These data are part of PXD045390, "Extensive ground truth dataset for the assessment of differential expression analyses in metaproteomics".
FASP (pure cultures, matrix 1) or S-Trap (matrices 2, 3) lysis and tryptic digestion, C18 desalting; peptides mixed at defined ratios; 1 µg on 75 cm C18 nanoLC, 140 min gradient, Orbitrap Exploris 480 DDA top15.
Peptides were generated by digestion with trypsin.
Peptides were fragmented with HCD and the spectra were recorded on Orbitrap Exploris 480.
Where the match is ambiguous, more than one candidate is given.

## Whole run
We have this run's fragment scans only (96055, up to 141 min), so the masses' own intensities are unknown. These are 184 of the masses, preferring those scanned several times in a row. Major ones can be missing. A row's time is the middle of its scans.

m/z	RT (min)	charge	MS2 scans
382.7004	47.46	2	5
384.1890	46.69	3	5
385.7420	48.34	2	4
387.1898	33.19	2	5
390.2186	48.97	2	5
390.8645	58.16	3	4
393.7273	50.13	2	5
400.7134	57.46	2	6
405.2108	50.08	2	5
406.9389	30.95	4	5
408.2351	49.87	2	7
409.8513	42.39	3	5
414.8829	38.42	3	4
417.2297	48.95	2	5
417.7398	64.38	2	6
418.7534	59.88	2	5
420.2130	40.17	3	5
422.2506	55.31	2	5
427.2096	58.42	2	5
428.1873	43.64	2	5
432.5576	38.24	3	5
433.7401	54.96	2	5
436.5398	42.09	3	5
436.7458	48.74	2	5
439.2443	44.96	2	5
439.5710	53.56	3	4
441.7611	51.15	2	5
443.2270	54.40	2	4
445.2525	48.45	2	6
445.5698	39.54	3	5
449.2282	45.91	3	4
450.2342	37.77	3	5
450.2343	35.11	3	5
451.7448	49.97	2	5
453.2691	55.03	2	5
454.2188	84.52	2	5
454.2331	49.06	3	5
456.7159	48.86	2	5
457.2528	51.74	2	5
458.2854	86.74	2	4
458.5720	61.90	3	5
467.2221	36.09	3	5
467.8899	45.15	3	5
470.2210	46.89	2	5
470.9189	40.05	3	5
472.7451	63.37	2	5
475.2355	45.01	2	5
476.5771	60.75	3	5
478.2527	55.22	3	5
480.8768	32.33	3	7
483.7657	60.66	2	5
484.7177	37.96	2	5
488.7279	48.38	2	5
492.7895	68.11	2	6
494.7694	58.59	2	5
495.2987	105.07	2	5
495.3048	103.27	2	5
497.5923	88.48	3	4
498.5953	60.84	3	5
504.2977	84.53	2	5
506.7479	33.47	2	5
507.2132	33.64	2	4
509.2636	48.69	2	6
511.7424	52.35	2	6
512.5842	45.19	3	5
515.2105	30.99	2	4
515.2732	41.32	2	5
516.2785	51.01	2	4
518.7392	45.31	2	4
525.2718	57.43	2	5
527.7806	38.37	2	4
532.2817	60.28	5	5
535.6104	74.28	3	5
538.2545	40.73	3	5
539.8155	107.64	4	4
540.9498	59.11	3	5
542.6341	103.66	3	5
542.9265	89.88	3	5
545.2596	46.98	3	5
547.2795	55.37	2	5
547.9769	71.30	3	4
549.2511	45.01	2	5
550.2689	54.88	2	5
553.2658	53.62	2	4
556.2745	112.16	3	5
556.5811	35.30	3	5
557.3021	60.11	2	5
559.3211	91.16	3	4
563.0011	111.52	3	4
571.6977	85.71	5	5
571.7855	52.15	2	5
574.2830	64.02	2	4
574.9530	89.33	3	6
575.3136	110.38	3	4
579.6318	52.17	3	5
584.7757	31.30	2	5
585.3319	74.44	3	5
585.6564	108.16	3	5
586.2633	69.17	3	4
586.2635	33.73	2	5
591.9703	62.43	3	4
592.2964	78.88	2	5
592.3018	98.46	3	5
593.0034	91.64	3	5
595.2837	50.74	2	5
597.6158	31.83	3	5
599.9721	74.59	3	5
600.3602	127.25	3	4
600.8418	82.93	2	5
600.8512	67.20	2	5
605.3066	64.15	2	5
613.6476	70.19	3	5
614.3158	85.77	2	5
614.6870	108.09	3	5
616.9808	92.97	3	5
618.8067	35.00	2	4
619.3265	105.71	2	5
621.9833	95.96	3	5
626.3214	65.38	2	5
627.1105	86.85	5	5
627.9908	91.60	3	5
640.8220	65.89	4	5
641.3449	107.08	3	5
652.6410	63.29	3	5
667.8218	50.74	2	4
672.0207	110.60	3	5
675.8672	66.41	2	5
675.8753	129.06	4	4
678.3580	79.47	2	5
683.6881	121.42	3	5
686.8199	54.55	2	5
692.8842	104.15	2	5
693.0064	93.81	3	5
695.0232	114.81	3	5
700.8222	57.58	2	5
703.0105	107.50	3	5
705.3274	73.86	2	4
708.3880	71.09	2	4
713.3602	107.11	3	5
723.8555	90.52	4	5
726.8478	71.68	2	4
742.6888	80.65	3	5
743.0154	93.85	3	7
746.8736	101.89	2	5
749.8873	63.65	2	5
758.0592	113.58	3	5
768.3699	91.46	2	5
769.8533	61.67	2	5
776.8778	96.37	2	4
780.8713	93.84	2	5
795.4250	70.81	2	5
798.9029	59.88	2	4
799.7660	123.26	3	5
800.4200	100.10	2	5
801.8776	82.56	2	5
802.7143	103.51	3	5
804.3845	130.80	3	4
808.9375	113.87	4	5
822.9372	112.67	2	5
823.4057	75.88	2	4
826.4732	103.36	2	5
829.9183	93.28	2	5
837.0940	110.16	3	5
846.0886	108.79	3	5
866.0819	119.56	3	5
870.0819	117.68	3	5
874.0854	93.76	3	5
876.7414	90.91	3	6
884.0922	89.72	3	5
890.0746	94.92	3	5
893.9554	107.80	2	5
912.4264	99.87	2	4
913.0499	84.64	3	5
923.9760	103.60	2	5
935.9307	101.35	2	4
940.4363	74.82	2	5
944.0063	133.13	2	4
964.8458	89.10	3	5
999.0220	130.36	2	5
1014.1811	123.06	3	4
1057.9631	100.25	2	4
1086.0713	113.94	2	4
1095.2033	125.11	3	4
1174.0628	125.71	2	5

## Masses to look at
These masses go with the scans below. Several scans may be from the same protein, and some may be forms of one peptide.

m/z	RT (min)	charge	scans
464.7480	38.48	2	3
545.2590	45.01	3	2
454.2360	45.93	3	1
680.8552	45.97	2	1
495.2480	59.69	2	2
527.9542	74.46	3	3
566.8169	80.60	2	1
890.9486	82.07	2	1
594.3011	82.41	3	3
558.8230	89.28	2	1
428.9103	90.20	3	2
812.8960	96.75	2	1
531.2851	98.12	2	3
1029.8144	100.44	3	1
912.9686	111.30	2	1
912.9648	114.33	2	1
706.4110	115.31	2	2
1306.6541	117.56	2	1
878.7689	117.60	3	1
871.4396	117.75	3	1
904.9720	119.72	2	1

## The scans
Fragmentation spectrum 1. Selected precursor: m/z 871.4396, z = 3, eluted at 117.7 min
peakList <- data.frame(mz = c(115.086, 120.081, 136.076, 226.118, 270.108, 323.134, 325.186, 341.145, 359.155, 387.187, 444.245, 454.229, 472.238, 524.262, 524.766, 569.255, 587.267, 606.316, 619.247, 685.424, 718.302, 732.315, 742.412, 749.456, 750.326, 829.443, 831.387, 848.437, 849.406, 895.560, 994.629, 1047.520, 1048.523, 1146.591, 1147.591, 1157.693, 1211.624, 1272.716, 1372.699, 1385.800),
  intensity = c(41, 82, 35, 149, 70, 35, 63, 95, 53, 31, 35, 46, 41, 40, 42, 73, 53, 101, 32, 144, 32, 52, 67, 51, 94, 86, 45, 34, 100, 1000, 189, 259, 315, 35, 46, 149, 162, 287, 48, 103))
Matches: {"GGTSVSPSSTNLALEPGDISPEDLIR": 0.60}
Marked peaks: 606.316 = y11^2, 742.412 = y6, 829.443 = y7, 1146.591 = y22-18^2, 1211.624 = y11

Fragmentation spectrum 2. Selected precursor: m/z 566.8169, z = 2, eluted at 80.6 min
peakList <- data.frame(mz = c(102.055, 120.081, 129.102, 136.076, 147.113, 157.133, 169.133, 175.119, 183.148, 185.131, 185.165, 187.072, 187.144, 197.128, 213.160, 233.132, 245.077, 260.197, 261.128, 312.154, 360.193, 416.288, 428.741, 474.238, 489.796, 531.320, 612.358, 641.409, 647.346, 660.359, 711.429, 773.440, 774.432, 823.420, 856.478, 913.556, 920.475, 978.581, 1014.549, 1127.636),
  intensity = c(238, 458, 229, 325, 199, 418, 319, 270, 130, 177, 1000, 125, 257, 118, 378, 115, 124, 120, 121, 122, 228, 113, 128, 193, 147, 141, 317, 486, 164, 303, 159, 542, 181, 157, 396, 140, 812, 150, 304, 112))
Matches: {"LVM(+15.99)IEDGVLK": 0.99}
Marked peaks: 102.055 = immonium E, 129.102 = y1-18, 147.113 = y1, 185.165 = a2, 213.160 = b2, 260.197 = y2, 360.193 = b3, 416.288 = y4, 531.320 = y5, 660.359 = y6, 773.440 = y7, 856.478 = y8-64, 920.475 = y8
Further peaks fit a co-eluting peptide: IM(+15.99)NVIGEPVDEAGPLVTAHKR (4+, m/z 566.30): 175.119 = y1, 261.128 = b2, 474.238 = b4, 612.358 = y5, 711.429 = y6, 978.581 = y9

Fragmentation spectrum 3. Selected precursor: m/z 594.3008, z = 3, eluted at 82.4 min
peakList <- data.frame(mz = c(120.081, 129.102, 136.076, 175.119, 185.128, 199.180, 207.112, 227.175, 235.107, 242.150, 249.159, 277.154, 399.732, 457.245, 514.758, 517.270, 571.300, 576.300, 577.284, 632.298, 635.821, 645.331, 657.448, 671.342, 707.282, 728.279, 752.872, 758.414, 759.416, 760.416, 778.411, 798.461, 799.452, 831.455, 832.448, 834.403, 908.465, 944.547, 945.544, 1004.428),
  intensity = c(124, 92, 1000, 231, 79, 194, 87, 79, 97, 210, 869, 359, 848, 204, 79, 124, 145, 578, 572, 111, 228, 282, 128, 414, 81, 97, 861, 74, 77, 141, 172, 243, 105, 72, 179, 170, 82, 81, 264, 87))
Matches: {"LYYAELDDPAEIGRR": 0.99}
Marked peaks: 136.076 = immonium Y, 175.119 = y1, 207.112 = YA-28 internal, 235.107 = YA internal, 249.159 = a2, 277.154 = b2, 399.732 = y7^2, 457.245 = y8^2, 514.758 = y9^2, 571.300 = y10^2, 635.821 = y11^2, 671.342 = y12^2, 752.872 = y13^2, 798.461 = y7, 834.403 = y14^2

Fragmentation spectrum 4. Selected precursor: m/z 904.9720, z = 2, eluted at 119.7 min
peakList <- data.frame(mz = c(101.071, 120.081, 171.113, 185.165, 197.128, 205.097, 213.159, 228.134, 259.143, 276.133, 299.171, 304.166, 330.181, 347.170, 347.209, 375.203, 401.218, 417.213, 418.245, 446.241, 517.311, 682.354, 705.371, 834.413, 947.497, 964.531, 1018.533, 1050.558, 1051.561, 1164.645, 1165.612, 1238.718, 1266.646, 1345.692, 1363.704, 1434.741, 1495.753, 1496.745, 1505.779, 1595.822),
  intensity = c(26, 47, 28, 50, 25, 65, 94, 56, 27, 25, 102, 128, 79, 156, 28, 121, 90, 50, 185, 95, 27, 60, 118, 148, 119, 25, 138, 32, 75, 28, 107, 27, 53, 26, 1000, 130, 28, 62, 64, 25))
Matches: {"FGVAAPTFAIEGMTLAGR": 0.99}
Marked peaks: 120.081 = immonium F, 171.113 = VA internal, 205.097 = b2, 228.134 = GVA internal, 299.171 = GVAA internal, 304.166 = b3, 347.209 = a4, 375.203 = b4, 417.213 = APTF internal, 418.245 = a5, 446.241 = b5, 517.311 = y5, 682.354 = y13^2, 705.371 = y7, 834.413 = y8, 947.497 = y9, 1018.533 = y10, 1165.612 = y11, 1266.646 = y12, 1345.692 = y13-18, 1363.704 = y13, 1434.741 = y14, 1505.779 = y15

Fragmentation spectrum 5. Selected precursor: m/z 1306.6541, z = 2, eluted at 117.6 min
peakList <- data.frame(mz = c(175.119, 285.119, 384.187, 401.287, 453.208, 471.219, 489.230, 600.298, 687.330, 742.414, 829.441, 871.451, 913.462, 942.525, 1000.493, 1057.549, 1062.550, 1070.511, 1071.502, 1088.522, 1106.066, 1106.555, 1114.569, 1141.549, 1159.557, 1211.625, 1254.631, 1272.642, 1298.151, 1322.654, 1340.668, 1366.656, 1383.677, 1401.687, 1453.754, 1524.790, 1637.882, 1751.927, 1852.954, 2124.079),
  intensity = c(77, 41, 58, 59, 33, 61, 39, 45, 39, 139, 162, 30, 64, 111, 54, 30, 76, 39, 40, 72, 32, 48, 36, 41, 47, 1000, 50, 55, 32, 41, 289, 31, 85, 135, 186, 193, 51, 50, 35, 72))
Matches: {"GGTSVSPSSTNLALEPGDISPEDLIR": 0.99}
Marked peaks: 175.119 = y1, 285.119 = b4-18, 384.187 = b5-18, 401.287 = y3, 471.219 = b6-18, 489.230 = b6, 600.298 = PSSTNL internal, 742.414 = y6, 829.441 = y7, 942.525 = y8, 1057.549 = y9, 1062.550 = y20^2, 1070.511 = b12-18, 1071.502 = b12-17, 1088.522 = b12, 1106.066 = y21^2, 1114.569 = y10, 1141.549 = b13-18, 1159.557 = b13, 1211.625 = y11, 1254.631 = b14-18, 1272.642 = b14, 1298.151 = precursor-17^2, 1322.654 = y12-18, 1340.668 = y12, 1383.677 = b15-18, 1401.687 = b15, 1453.754 = y13, 1524.790 = y14, 1637.882 = y15, 1751.927 = y16, 1852.954 = y17, 2124.079 = y20

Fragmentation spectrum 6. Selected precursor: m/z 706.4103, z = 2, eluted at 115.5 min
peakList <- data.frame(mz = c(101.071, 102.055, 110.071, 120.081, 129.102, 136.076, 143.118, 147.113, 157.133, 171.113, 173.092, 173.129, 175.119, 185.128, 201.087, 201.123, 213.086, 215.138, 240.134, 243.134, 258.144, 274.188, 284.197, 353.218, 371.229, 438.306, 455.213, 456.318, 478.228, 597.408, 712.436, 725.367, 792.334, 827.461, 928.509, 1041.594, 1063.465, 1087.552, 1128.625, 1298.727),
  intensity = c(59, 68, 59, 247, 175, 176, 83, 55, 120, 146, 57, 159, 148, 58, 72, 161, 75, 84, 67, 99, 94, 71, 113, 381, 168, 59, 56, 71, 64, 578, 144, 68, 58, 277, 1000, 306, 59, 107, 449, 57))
Matches: {"LGLSITDDPLIVR": 0.99}
Marked peaks: 143.118 = a2, 171.113 = b2, 173.129 = LS-28 internal, 175.119 = y1, 201.123 = LS internal, 213.086 = DP internal, 215.138 = IT internal, 240.134 = GLS-18 internal, 258.144 = GLS internal, 274.188 = y2, 284.197 = b3, 353.218 = b4-18, 371.229 = b4, 597.408 = y5, 712.436 = y6, 827.461 = y7, 928.509 = y8, 1041.594 = y9, 1128.625 = y10, 1298.727 = y12

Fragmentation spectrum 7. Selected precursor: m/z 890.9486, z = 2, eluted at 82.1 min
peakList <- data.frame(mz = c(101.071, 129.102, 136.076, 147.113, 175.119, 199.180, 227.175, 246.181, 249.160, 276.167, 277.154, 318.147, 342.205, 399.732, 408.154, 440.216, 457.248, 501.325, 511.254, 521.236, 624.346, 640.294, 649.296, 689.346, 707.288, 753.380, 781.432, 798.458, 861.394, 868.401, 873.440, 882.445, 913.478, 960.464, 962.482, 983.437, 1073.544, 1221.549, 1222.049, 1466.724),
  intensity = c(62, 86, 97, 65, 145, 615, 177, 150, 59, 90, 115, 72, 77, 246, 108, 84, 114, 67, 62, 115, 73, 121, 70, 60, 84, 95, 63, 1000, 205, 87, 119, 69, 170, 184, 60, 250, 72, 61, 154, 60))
The same neutral mass as scan 3, in a different charge state and at about the same time. Shared peaks include that scan's b2, y1, y7, y7^2 and y8^2.
Matches: {"LYYAELDDPAEIGRR": 0.99}
Marked peaks: 136.076 = immonium Y, 175.119 = y1, 249.160 = a2, 277.154 = b2, 399.732 = y7^2, 440.216 = b3, 457.248 = y8^2, 501.325 = y4, 511.254 = b4, 624.346 = PAEIGR internal, 640.294 = b5, 753.380 = b6, 781.432 = y7-17, 798.458 = y7, 868.401 = b7, 882.445 = precursor-17^2, 913.478 = y8, 983.437 = b8
Further peaks fit a co-eluting peptide: LIDEDTEEEKTYQIVGDQEADVK (3+, m/z 889.76): 147.113 = y1, 227.175 = b2, 246.181 = y2, 689.346 = y6, 861.394 = y8, 960.464 = y9, 1073.544 = y10

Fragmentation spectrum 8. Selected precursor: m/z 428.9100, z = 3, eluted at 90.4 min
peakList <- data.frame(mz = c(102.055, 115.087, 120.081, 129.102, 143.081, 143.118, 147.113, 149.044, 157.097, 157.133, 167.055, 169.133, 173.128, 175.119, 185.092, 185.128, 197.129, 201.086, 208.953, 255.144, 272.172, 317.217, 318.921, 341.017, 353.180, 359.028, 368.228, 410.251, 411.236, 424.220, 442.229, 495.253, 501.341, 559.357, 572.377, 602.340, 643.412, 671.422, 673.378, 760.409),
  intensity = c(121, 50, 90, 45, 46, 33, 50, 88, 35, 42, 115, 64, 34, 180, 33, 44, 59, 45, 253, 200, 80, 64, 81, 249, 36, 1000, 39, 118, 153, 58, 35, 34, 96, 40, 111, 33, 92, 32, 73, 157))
Matches: {"EAGLAAEAAALAVK": 0.99}
Marked peaks: 102.055 = a1, 129.102 = y1-18, 147.113 = y1, 201.086 = b2, 317.217 = y3, 353.180 = b4-18, 424.220 = b5-18, 442.229 = b5, 495.253 = b6-18, 501.341 = y5, 572.377 = y6, 643.412 = y7

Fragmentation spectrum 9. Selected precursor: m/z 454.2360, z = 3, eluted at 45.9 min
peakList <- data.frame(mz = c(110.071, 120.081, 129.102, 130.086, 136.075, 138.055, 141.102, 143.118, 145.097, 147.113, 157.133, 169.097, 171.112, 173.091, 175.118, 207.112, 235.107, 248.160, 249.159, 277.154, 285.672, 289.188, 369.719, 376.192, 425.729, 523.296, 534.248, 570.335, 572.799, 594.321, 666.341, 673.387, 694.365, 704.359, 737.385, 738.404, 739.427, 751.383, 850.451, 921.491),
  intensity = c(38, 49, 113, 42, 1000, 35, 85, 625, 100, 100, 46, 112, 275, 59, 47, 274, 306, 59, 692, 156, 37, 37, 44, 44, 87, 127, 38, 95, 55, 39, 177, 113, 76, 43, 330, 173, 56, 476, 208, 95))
Matches: {"YIYAVGGNPHAAK": 0.99}
Marked peaks: 110.071 = immonium H, 129.102 = y1-18, 130.086 = y1-17, 136.075 = immonium Y, 143.118 = AV-28 internal, 145.097 = y3^2, 147.113 = y1, 171.112 = AV internal, 207.112 = YA-28 internal, 235.107 = YA internal, 249.159 = a2, 277.154 = b2, 289.188 = y3, 376.192 = y8^2, 425.729 = y9^2, 523.296 = y5, 694.365 = y7, 751.383 = y8, 850.451 = y9, 921.491 = y10

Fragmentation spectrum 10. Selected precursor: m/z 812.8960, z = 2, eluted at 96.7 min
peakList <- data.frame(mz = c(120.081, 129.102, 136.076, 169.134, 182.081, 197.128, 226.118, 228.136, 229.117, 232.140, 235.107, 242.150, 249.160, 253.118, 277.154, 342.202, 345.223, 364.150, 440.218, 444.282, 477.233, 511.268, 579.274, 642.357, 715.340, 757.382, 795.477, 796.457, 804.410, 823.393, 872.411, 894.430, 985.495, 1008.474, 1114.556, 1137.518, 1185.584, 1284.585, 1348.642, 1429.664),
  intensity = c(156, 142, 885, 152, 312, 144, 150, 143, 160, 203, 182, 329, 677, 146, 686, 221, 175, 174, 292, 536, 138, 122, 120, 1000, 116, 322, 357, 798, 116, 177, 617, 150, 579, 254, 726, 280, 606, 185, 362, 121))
Against scan 7, this peptide measures about 156.11 Da lighter. Recurring here: scan 7's b2 and b3. Moved by the same mass: that scan's y4 to 345.223 (y3 here), y7 to 642.357 (y6 here), y8 to 757.382 (y7 here).
Matches: {"LYYAELDDPAEIGR": 0.99}
Marked peaks: 136.076 = immonium Y, 232.140 = y2, 235.107 = YA internal, 249.160 = a2, 277.154 = b2, 345.223 = y3, 364.150 = YAE internal, 440.218 = b3, 477.233 = YAEL internal, 642.357 = y6, 757.382 = y7, 872.411 = y8, 985.495 = y9, 1185.584 = y11, 1348.642 = y12
Further peaks fit a co-eluting peptide: IDLFENAENQSAFK (2+, m/z 813.39): 229.117 = b2, 342.202 = b3, 823.393 = y7, 894.430 = y8, 1008.474 = y9, 1137.518 = y10, 1284.585 = y11

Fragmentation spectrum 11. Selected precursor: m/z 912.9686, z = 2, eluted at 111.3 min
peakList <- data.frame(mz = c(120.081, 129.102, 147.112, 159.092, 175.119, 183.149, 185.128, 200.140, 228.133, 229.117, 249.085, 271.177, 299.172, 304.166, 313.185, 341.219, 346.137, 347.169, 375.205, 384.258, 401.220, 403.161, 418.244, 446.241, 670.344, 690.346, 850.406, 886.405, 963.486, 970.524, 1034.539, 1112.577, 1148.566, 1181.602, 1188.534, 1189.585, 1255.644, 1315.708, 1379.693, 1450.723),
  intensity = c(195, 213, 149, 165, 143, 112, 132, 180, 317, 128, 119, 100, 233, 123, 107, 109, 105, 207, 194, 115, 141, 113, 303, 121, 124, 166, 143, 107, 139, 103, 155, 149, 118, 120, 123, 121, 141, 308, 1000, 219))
Relative to scan 4, the neutral mass is about 15.99 Da heavier. Recurring here: that scan's b3, b4 and b5. Shifted by that mass: scan 4's y8 to 850.406, y9 to 963.486, y10 to 1034.539, y11 to 1181.602, y13 to 1379.693.
Matches: {"FGVAAPTFAIEGM(+15.99)TLAGR": 0.90}
Marked peaks: 120.081 = immonium F, 175.119 = y1, 228.133 = GVA internal, 299.172 = GVAA internal, 304.166 = b3, 375.205 = b4, 418.244 = a5, 446.241 = b5, 690.346 = y13^2, 850.406 = y8, 963.486 = y9, 970.524 = y10-64, 1034.539 = y10, 1181.602 = y11, 1379.693 = y13, 1450.723 = y14

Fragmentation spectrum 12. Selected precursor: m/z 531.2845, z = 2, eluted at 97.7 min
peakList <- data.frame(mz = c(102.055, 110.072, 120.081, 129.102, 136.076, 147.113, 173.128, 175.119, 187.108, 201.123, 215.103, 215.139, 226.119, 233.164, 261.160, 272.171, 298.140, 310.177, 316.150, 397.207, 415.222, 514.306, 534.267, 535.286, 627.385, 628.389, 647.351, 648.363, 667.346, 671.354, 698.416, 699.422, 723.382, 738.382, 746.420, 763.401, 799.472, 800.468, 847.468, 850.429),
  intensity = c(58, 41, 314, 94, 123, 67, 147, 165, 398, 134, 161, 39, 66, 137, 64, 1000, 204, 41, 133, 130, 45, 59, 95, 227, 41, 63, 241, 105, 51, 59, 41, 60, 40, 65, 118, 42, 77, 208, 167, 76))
Matches: {"DVTVIFDPR": 0.99}
Marked peaks: 120.081 = immonium F, 173.128 = VT-28 internal, 175.119 = y1, 187.108 = a2, 201.123 = VT internal, 215.103 = b2, 233.164 = IF-28 internal, 261.160 = IF internal, 272.171 = y2, 298.140 = b3-18, 316.150 = b3, 397.207 = b4-18, 415.222 = b4, 534.267 = y4, 647.351 = y5, 746.420 = y6, 847.468 = y7
Further peaks fit a co-eluting peptide: QWLTAAASDLPGAYK (3+, m/z 531.28): 147.113 = y1, 310.177 = y2, 535.286 = y5, 671.354 = b6, 763.401 = y7, 850.429 = y8

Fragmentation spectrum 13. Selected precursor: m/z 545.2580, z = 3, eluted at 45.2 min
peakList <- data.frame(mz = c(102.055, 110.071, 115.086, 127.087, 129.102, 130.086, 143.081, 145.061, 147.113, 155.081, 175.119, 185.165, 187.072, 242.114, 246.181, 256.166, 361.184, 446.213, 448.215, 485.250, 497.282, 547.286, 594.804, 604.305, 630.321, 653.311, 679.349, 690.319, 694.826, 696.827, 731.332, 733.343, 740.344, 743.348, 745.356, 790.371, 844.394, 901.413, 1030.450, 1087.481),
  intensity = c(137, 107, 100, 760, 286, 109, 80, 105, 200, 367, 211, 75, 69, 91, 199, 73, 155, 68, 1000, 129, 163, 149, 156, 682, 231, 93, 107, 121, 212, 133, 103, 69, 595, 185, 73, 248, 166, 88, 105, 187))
Matches: {"GPSSRPFDGEGVSGER": 0.99}
Marked peaks: 102.055 = immonium E, 127.087 = a2, 145.061 = SG internal, 155.081 = b2, 175.119 = y1, 187.072 = GE internal, 242.114 = b3, 361.184 = y3, 448.215 = y4, 485.250 = b5, 547.286 = y5, 604.305 = y6, 653.311 = y12^2, 696.827 = y13^2, 731.332 = y14-18^2, 733.343 = y7, 740.344 = y14^2, 790.371 = y8, 844.394 = b8, 901.413 = b9, 1030.450 = b10, 1087.481 = b11

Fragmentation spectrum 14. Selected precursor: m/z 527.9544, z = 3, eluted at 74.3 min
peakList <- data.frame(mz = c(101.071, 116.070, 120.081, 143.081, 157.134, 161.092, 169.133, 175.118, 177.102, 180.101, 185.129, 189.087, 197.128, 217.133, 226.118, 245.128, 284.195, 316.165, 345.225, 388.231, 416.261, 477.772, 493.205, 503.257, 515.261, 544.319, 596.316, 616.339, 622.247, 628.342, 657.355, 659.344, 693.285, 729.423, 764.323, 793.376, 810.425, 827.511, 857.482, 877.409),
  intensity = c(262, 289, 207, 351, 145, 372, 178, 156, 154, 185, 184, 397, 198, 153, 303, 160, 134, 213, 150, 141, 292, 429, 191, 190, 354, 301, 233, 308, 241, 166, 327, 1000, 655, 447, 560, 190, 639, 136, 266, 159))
Matches: {"GFVGHIAGAIN(+0.98)GAAVAR": 0.90}
Marked peaks: 120.081 = immonium F, 175.118 = y1, 177.102 = a2, 345.225 = y3, 416.261 = y4, 544.319 = y6, 659.344 = y7, 810.425 = b9

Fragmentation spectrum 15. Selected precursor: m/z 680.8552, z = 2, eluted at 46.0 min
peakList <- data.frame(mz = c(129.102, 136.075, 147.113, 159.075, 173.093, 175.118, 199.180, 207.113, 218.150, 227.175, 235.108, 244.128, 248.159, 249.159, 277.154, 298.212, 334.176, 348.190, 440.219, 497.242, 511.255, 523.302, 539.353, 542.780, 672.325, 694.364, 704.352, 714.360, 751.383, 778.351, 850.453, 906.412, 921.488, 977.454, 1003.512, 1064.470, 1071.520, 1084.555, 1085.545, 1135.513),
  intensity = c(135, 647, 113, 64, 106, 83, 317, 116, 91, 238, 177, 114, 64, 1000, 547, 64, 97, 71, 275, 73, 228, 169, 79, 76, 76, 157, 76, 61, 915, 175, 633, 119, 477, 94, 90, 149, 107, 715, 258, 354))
Same neutral mass as scan 9, at another charge and at about the same time. The peaks in common include that scan's b2, y1, y5, y7, y8, y9 and y10.
Matches: {"YIYAVGGNPHAAK": 0.99}
Marked peaks: 129.102 = y1-18, 136.075 = immonium Y, 147.113 = y1, 207.113 = YA-28 internal, 218.150 = y2, 235.108 = YA internal, 249.159 = a2, 277.154 = b2, 334.176 = YAV internal, 348.190 = IYA internal, 440.219 = b3, 511.255 = b4, 523.302 = y5, 542.780 = y11^2, 694.364 = y7, 751.383 = y8, 850.453 = y9, 921.488 = y10, 1084.555 = y11

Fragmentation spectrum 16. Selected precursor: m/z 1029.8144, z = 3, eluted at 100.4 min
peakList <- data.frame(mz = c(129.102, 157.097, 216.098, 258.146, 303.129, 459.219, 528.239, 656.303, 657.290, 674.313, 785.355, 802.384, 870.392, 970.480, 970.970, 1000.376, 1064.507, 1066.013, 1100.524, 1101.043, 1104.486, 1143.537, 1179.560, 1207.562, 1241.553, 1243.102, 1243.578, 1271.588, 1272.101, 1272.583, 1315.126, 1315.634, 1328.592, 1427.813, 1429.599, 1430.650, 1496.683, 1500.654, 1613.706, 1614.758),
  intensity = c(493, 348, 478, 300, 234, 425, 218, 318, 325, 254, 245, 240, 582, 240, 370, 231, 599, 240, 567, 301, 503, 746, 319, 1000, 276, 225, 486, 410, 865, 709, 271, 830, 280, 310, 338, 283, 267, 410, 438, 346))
Matches: {"GVTNSSGAGASAGMGGLVLATSHGFEGSYMASR": 0.90}
Marked peaks: 129.102 = a2, 157.097 = b2, 216.098 = TN internal, 258.146 = b3, 303.129 = TNS internal, 459.219 = b5, 528.239 = b6-18, 656.303 = b8-18, 657.290 = b8-17, 674.313 = b8, 785.355 = b10-17, 802.384 = b10, 970.480 = y19^2, 1064.507 = y21^2, 1104.486 = y10, 1143.537 = y23^2, 1207.562 = y25^2, 1241.553 = y11, 1243.102 = y26^2, 1271.588 = y27^2, 1272.101 = y27^2 M+1, 1315.126 = y28^2, 1315.634 = y28^2 M+1, 1328.592 = y12, 1429.599 = y13, 1500.654 = y14, 1613.706 = y15

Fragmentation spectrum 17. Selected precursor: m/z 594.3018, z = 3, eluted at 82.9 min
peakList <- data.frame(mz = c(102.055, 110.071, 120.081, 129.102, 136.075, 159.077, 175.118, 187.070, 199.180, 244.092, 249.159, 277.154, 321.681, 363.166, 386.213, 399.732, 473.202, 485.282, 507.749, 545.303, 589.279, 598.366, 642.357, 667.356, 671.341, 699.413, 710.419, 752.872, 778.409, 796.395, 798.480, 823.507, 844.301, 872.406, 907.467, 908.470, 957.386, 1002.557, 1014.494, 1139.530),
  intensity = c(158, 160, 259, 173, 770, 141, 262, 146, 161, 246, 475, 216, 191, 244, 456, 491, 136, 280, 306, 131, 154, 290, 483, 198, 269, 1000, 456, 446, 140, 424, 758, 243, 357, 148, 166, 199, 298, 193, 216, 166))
The same neutral mass as scan 7, at another charge. Shared peaks include scan 7's b2, y1 and y7^2.
Matches: {"LYYAELDDPAEIGRR": 0.90}
Marked peaks: 102.055 = immonium E, 136.075 = immonium Y, 175.118 = y1, 249.159 = a2, 277.154 = b2, 399.732 = y7^2, 671.341 = y12^2, 752.872 = y13^2
Further peaks fit a co-eluting peptide: GEGFVTLVPNR (2+, m/z 594.82): 187.070 = b2, 244.092 = b3, 386.213 = y3, 485.282 = y4, 598.366 = y5, 699.413 = y6, 798.480 = y7

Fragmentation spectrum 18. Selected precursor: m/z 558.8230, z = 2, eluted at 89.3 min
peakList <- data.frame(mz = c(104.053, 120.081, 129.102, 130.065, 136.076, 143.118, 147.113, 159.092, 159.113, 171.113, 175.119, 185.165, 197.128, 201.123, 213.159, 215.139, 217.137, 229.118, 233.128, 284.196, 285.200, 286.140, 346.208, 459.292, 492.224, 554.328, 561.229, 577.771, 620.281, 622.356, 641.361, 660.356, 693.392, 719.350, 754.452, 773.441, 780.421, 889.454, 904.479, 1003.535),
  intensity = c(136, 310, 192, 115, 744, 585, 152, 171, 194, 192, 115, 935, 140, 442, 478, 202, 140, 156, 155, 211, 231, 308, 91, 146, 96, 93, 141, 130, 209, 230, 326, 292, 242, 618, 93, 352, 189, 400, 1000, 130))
Relative to scan 2, the neutral mass is about 15.99 Da lighter. Recurring here: scan 2's b2, y1, y6 and y7. Shifted by that mass: that scan's y8 to 904.479.
Matches: {"LVMIEDGVLK": 0.99}
Marked peaks: 104.053 = immonium M, 129.102 = y1-18, 147.113 = y1, 185.165 = a2, 213.159 = b2, 660.356 = y6, 773.441 = y7, 904.479 = y8
Further peaks fit a co-eluting peptide: DLGIVQDMAR (2+, m/z 559.29): 175.119 = y1, 229.118 = b2, 286.140 = b3, 492.224 = y4, 620.281 = y5, 719.350 = y6, 889.454 = y8

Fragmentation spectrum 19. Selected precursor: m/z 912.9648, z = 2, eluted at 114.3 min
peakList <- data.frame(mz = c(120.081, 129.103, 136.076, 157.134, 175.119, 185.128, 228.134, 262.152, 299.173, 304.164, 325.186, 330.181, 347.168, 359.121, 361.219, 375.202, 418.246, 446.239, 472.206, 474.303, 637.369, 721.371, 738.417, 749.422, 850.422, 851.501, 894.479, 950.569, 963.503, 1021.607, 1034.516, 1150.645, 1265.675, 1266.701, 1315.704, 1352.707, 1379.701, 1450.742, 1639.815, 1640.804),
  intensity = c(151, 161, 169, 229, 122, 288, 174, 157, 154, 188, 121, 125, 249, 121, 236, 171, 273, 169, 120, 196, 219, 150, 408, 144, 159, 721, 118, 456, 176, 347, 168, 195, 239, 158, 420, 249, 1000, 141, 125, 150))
Same precursor as scan 11, but 3 min later. Shared peaks include that scan's b4, b5, y1, y8, y9, y10, y13 and y14.
Matches: {"FGVAAPTFAIEGM(+15.99)TLAGR": 0.90}
Marked peaks: 120.081 = immonium F, 175.119 = y1, 228.134 = GVA internal, 299.173 = GVAA internal, 304.164 = b3, 375.202 = b4, 418.246 = a5, 446.239 = b5, 721.371 = y7, 850.422 = y8, 963.503 = y9, 1034.516 = y10, 1315.704 = y13-64, 1379.701 = y13, 1450.742 = y14
Further peaks fit a co-eluting peptide: IADGDSDEAVLTYIVSR (2+, m/z 912.45): 185.128 = b2, 262.152 = y2, 361.219 = y3, 472.206 = b5, 474.303 = y4, 637.369 = y5, 738.417 = y6, 851.501 = y7, 950.569 = y8, 1021.607 = y9, 1150.645 = y10, 1265.675 = y11, 1352.707 = y12

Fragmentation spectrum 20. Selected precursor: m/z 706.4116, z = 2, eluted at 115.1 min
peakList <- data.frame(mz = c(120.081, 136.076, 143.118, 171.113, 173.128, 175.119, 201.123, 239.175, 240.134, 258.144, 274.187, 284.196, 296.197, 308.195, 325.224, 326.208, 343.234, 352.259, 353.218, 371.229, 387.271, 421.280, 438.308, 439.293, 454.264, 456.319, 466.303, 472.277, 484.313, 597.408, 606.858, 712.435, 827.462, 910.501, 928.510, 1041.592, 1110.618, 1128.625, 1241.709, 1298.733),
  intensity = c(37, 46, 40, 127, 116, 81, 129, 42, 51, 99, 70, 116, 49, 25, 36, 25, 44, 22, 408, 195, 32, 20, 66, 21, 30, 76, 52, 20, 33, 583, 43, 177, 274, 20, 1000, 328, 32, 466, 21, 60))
Same precursor as scan 6 and at about the same time. Recurring here: scan 6's y2, y5, y6, y7, y8, y9, y10 and y12.
Matches: {"LGLSITDDPLIVR": 0.99}
Marked peaks: 143.118 = a2, 171.113 = b2, 173.128 = LS-28 internal, 175.119 = y1, 201.123 = LS internal, 240.134 = GLS-18 internal, 258.144 = GLS internal, 274.187 = y2, 284.196 = b3, 343.234 = a4, 353.218 = b4-18, 371.229 = b4, 387.271 = y3, 456.319 = a5, 466.303 = b5-18, 484.313 = b5, 597.408 = y5, 712.435 = y6, 827.462 = y7, 910.501 = y8-18, 928.510 = y8, 1041.592 = y9, 1110.618 = y10-18, 1128.625 = y10, 1241.709 = y11, 1298.733 = y12

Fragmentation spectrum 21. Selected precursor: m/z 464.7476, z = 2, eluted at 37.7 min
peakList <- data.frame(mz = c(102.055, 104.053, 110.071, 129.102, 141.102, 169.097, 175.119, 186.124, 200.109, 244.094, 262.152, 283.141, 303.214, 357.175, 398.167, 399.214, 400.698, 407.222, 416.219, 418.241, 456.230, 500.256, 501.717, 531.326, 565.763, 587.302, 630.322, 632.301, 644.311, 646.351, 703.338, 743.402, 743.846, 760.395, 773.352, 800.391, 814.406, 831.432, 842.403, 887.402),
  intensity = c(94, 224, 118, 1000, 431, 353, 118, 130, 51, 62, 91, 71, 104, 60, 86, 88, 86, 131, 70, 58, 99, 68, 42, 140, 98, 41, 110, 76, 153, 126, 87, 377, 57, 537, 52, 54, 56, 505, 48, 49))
Matches: {"PANDIDRK": 0.99}
Marked peaks: 129.102 = y1-18, 141.102 = a2, 169.097 = b2, 283.141 = b3, 303.214 = y2, 398.167 = b4, 416.219 = y7^2, 418.241 = y3, 456.230 = precursor-17^2, 531.326 = y4, 646.351 = y5, 760.395 = y6, 814.406 = y7-17, 831.432 = y7

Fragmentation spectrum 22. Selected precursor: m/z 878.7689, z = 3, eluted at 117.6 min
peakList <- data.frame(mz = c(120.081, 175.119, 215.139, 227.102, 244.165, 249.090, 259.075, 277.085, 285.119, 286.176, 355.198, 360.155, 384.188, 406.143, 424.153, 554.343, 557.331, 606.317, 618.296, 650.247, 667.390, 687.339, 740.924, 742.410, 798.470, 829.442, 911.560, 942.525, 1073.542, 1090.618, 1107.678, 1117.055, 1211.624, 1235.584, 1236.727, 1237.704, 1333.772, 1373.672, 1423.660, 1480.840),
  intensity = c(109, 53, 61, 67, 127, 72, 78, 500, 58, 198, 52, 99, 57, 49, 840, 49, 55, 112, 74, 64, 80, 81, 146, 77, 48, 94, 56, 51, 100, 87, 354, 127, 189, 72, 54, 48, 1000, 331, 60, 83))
Matches: {"GGTSVSPSSTNLALEPGDISPEDLIR + a sodium ion in place of a proton (+21.982 Da) (site open)": 0.40}
Marked peaks: 175.119 = y1, 285.119 = b4-18, 384.188 = b5-18, 606.317 = y11^2, 742.410 = y6, 829.442 = y7, 942.525 = y8, 1073.542 = y20^2, 1117.055 = y21^2, 1211.624 = y11, 1423.660 = b15

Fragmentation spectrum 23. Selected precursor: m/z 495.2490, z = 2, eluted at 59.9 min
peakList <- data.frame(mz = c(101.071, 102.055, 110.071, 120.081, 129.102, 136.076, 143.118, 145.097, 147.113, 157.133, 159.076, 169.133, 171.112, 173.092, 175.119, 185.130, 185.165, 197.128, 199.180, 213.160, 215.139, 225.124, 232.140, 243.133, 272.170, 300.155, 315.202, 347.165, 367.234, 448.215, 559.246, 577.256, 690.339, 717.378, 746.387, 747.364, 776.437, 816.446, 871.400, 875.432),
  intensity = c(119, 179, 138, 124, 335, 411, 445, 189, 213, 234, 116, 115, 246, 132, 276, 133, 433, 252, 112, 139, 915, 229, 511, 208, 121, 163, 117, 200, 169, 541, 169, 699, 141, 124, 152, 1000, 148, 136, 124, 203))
Matches: {"ELGLETN(+0.98)GR": 0.99}
Marked peaks: 102.055 = a1, 143.118 = LG-28 internal, 171.112 = LG internal, 175.119 = y1, 215.139 = a2, 225.124 = b2-18, 232.140 = y2, 243.133 = b2, 300.155 = b3, 347.165 = y3, 448.215 = y4, 559.246 = y5-18, 577.256 = y5, 690.339 = y6, 747.364 = y7

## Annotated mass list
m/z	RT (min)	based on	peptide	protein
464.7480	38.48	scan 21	PANDIDRK	Maturation protein (Q1MKV8)
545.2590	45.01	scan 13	GPSSRPFDGEGVSGER	Maturation protein (Q1MKV8)
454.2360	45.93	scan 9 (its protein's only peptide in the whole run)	YIYAVGGNPHAAK	Transmembrane component of ABC transporter (Q1MIG9) (rests on one peptide)
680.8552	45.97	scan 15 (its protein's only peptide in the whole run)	YIYAVGGNPHAAK	Transmembrane component of ABC transporter (Q1MIG9) (rests on one peptide)
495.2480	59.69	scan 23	ELGLETN(+0.98)GR	Maturation protein (Q1MKV8)
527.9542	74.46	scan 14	GFVGHIAGAIN(+0.98)GAAVAR	Maturation protein (Q1MKV8)
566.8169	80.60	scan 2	LVM(+15.99)IEDGVLK	Maturation protein (Q1MKV8)
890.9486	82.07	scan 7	LYYAELDDPAEIGRR	Maturation protein (Q1MKV8)
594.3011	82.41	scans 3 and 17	LYYAELDDPAEIGRR	Maturation protein (Q1MKV8)
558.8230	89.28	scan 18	LVMIEDGVLK	Maturation protein (Q1MKV8)
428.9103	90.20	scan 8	EAGLAAEAAALAVK	Maturation protein (Q1MKV8)
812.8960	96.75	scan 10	LYYAELDDPAEIGR	Maturation protein (Q1MKV8)
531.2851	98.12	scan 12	DVTVIFDPR	Maturation protein (Q1MKV8)
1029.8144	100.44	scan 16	GVTNSSGAGASAGMGGLVLATSHGFEGSYMASR	Maturation protein (Q1MKV8)
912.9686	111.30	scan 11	FGVAAPTFAIEGM(+15.99)TLAGR	Maturation protein (Q1MKV8)
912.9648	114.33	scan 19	FGVAAPTFAIEGM(+15.99)TLAGR	Maturation protein (Q1MKV8)
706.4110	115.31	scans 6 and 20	LGLSITDDPLIVR	Maturation protein (Q1MKV8)
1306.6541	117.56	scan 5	GGTSVSPSSTNLALEPGDISPEDLIR	Maturation protein (Q1MKV8)
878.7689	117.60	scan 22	GGTSVSPSSTNLALEPGDISPEDLIR with a sodium ion in place of a proton (+21.982 Da); the site is not settled (only a guess)	Maturation protein (Q1MKV8), if the peptide is right
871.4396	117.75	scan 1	GGTSVSPSSTNLALEPGDISPEDLIR (uncertain)	Maturation protein (Q1MKV8), if the peptide is right
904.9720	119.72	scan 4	FGVAAPTFAIEGMTLAGR	Maturation protein (Q1MKV8)

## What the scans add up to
- Scans 2, 3, 4, 5, 6, 7, 8, 10, 11, 12, 13, 14, 16, 17, 18, 19, 20, 21 and 23: 13 peptides of Maturation protein (RL0899, Q1MKV8, Rhizobium johnstonii). These scans cover residues 130-176, 201-215, 234-242, 246-262, 278-316, 327-335, 339-364 and 423-448 of its 448 residues. Scans 1 and 22 may belong here too.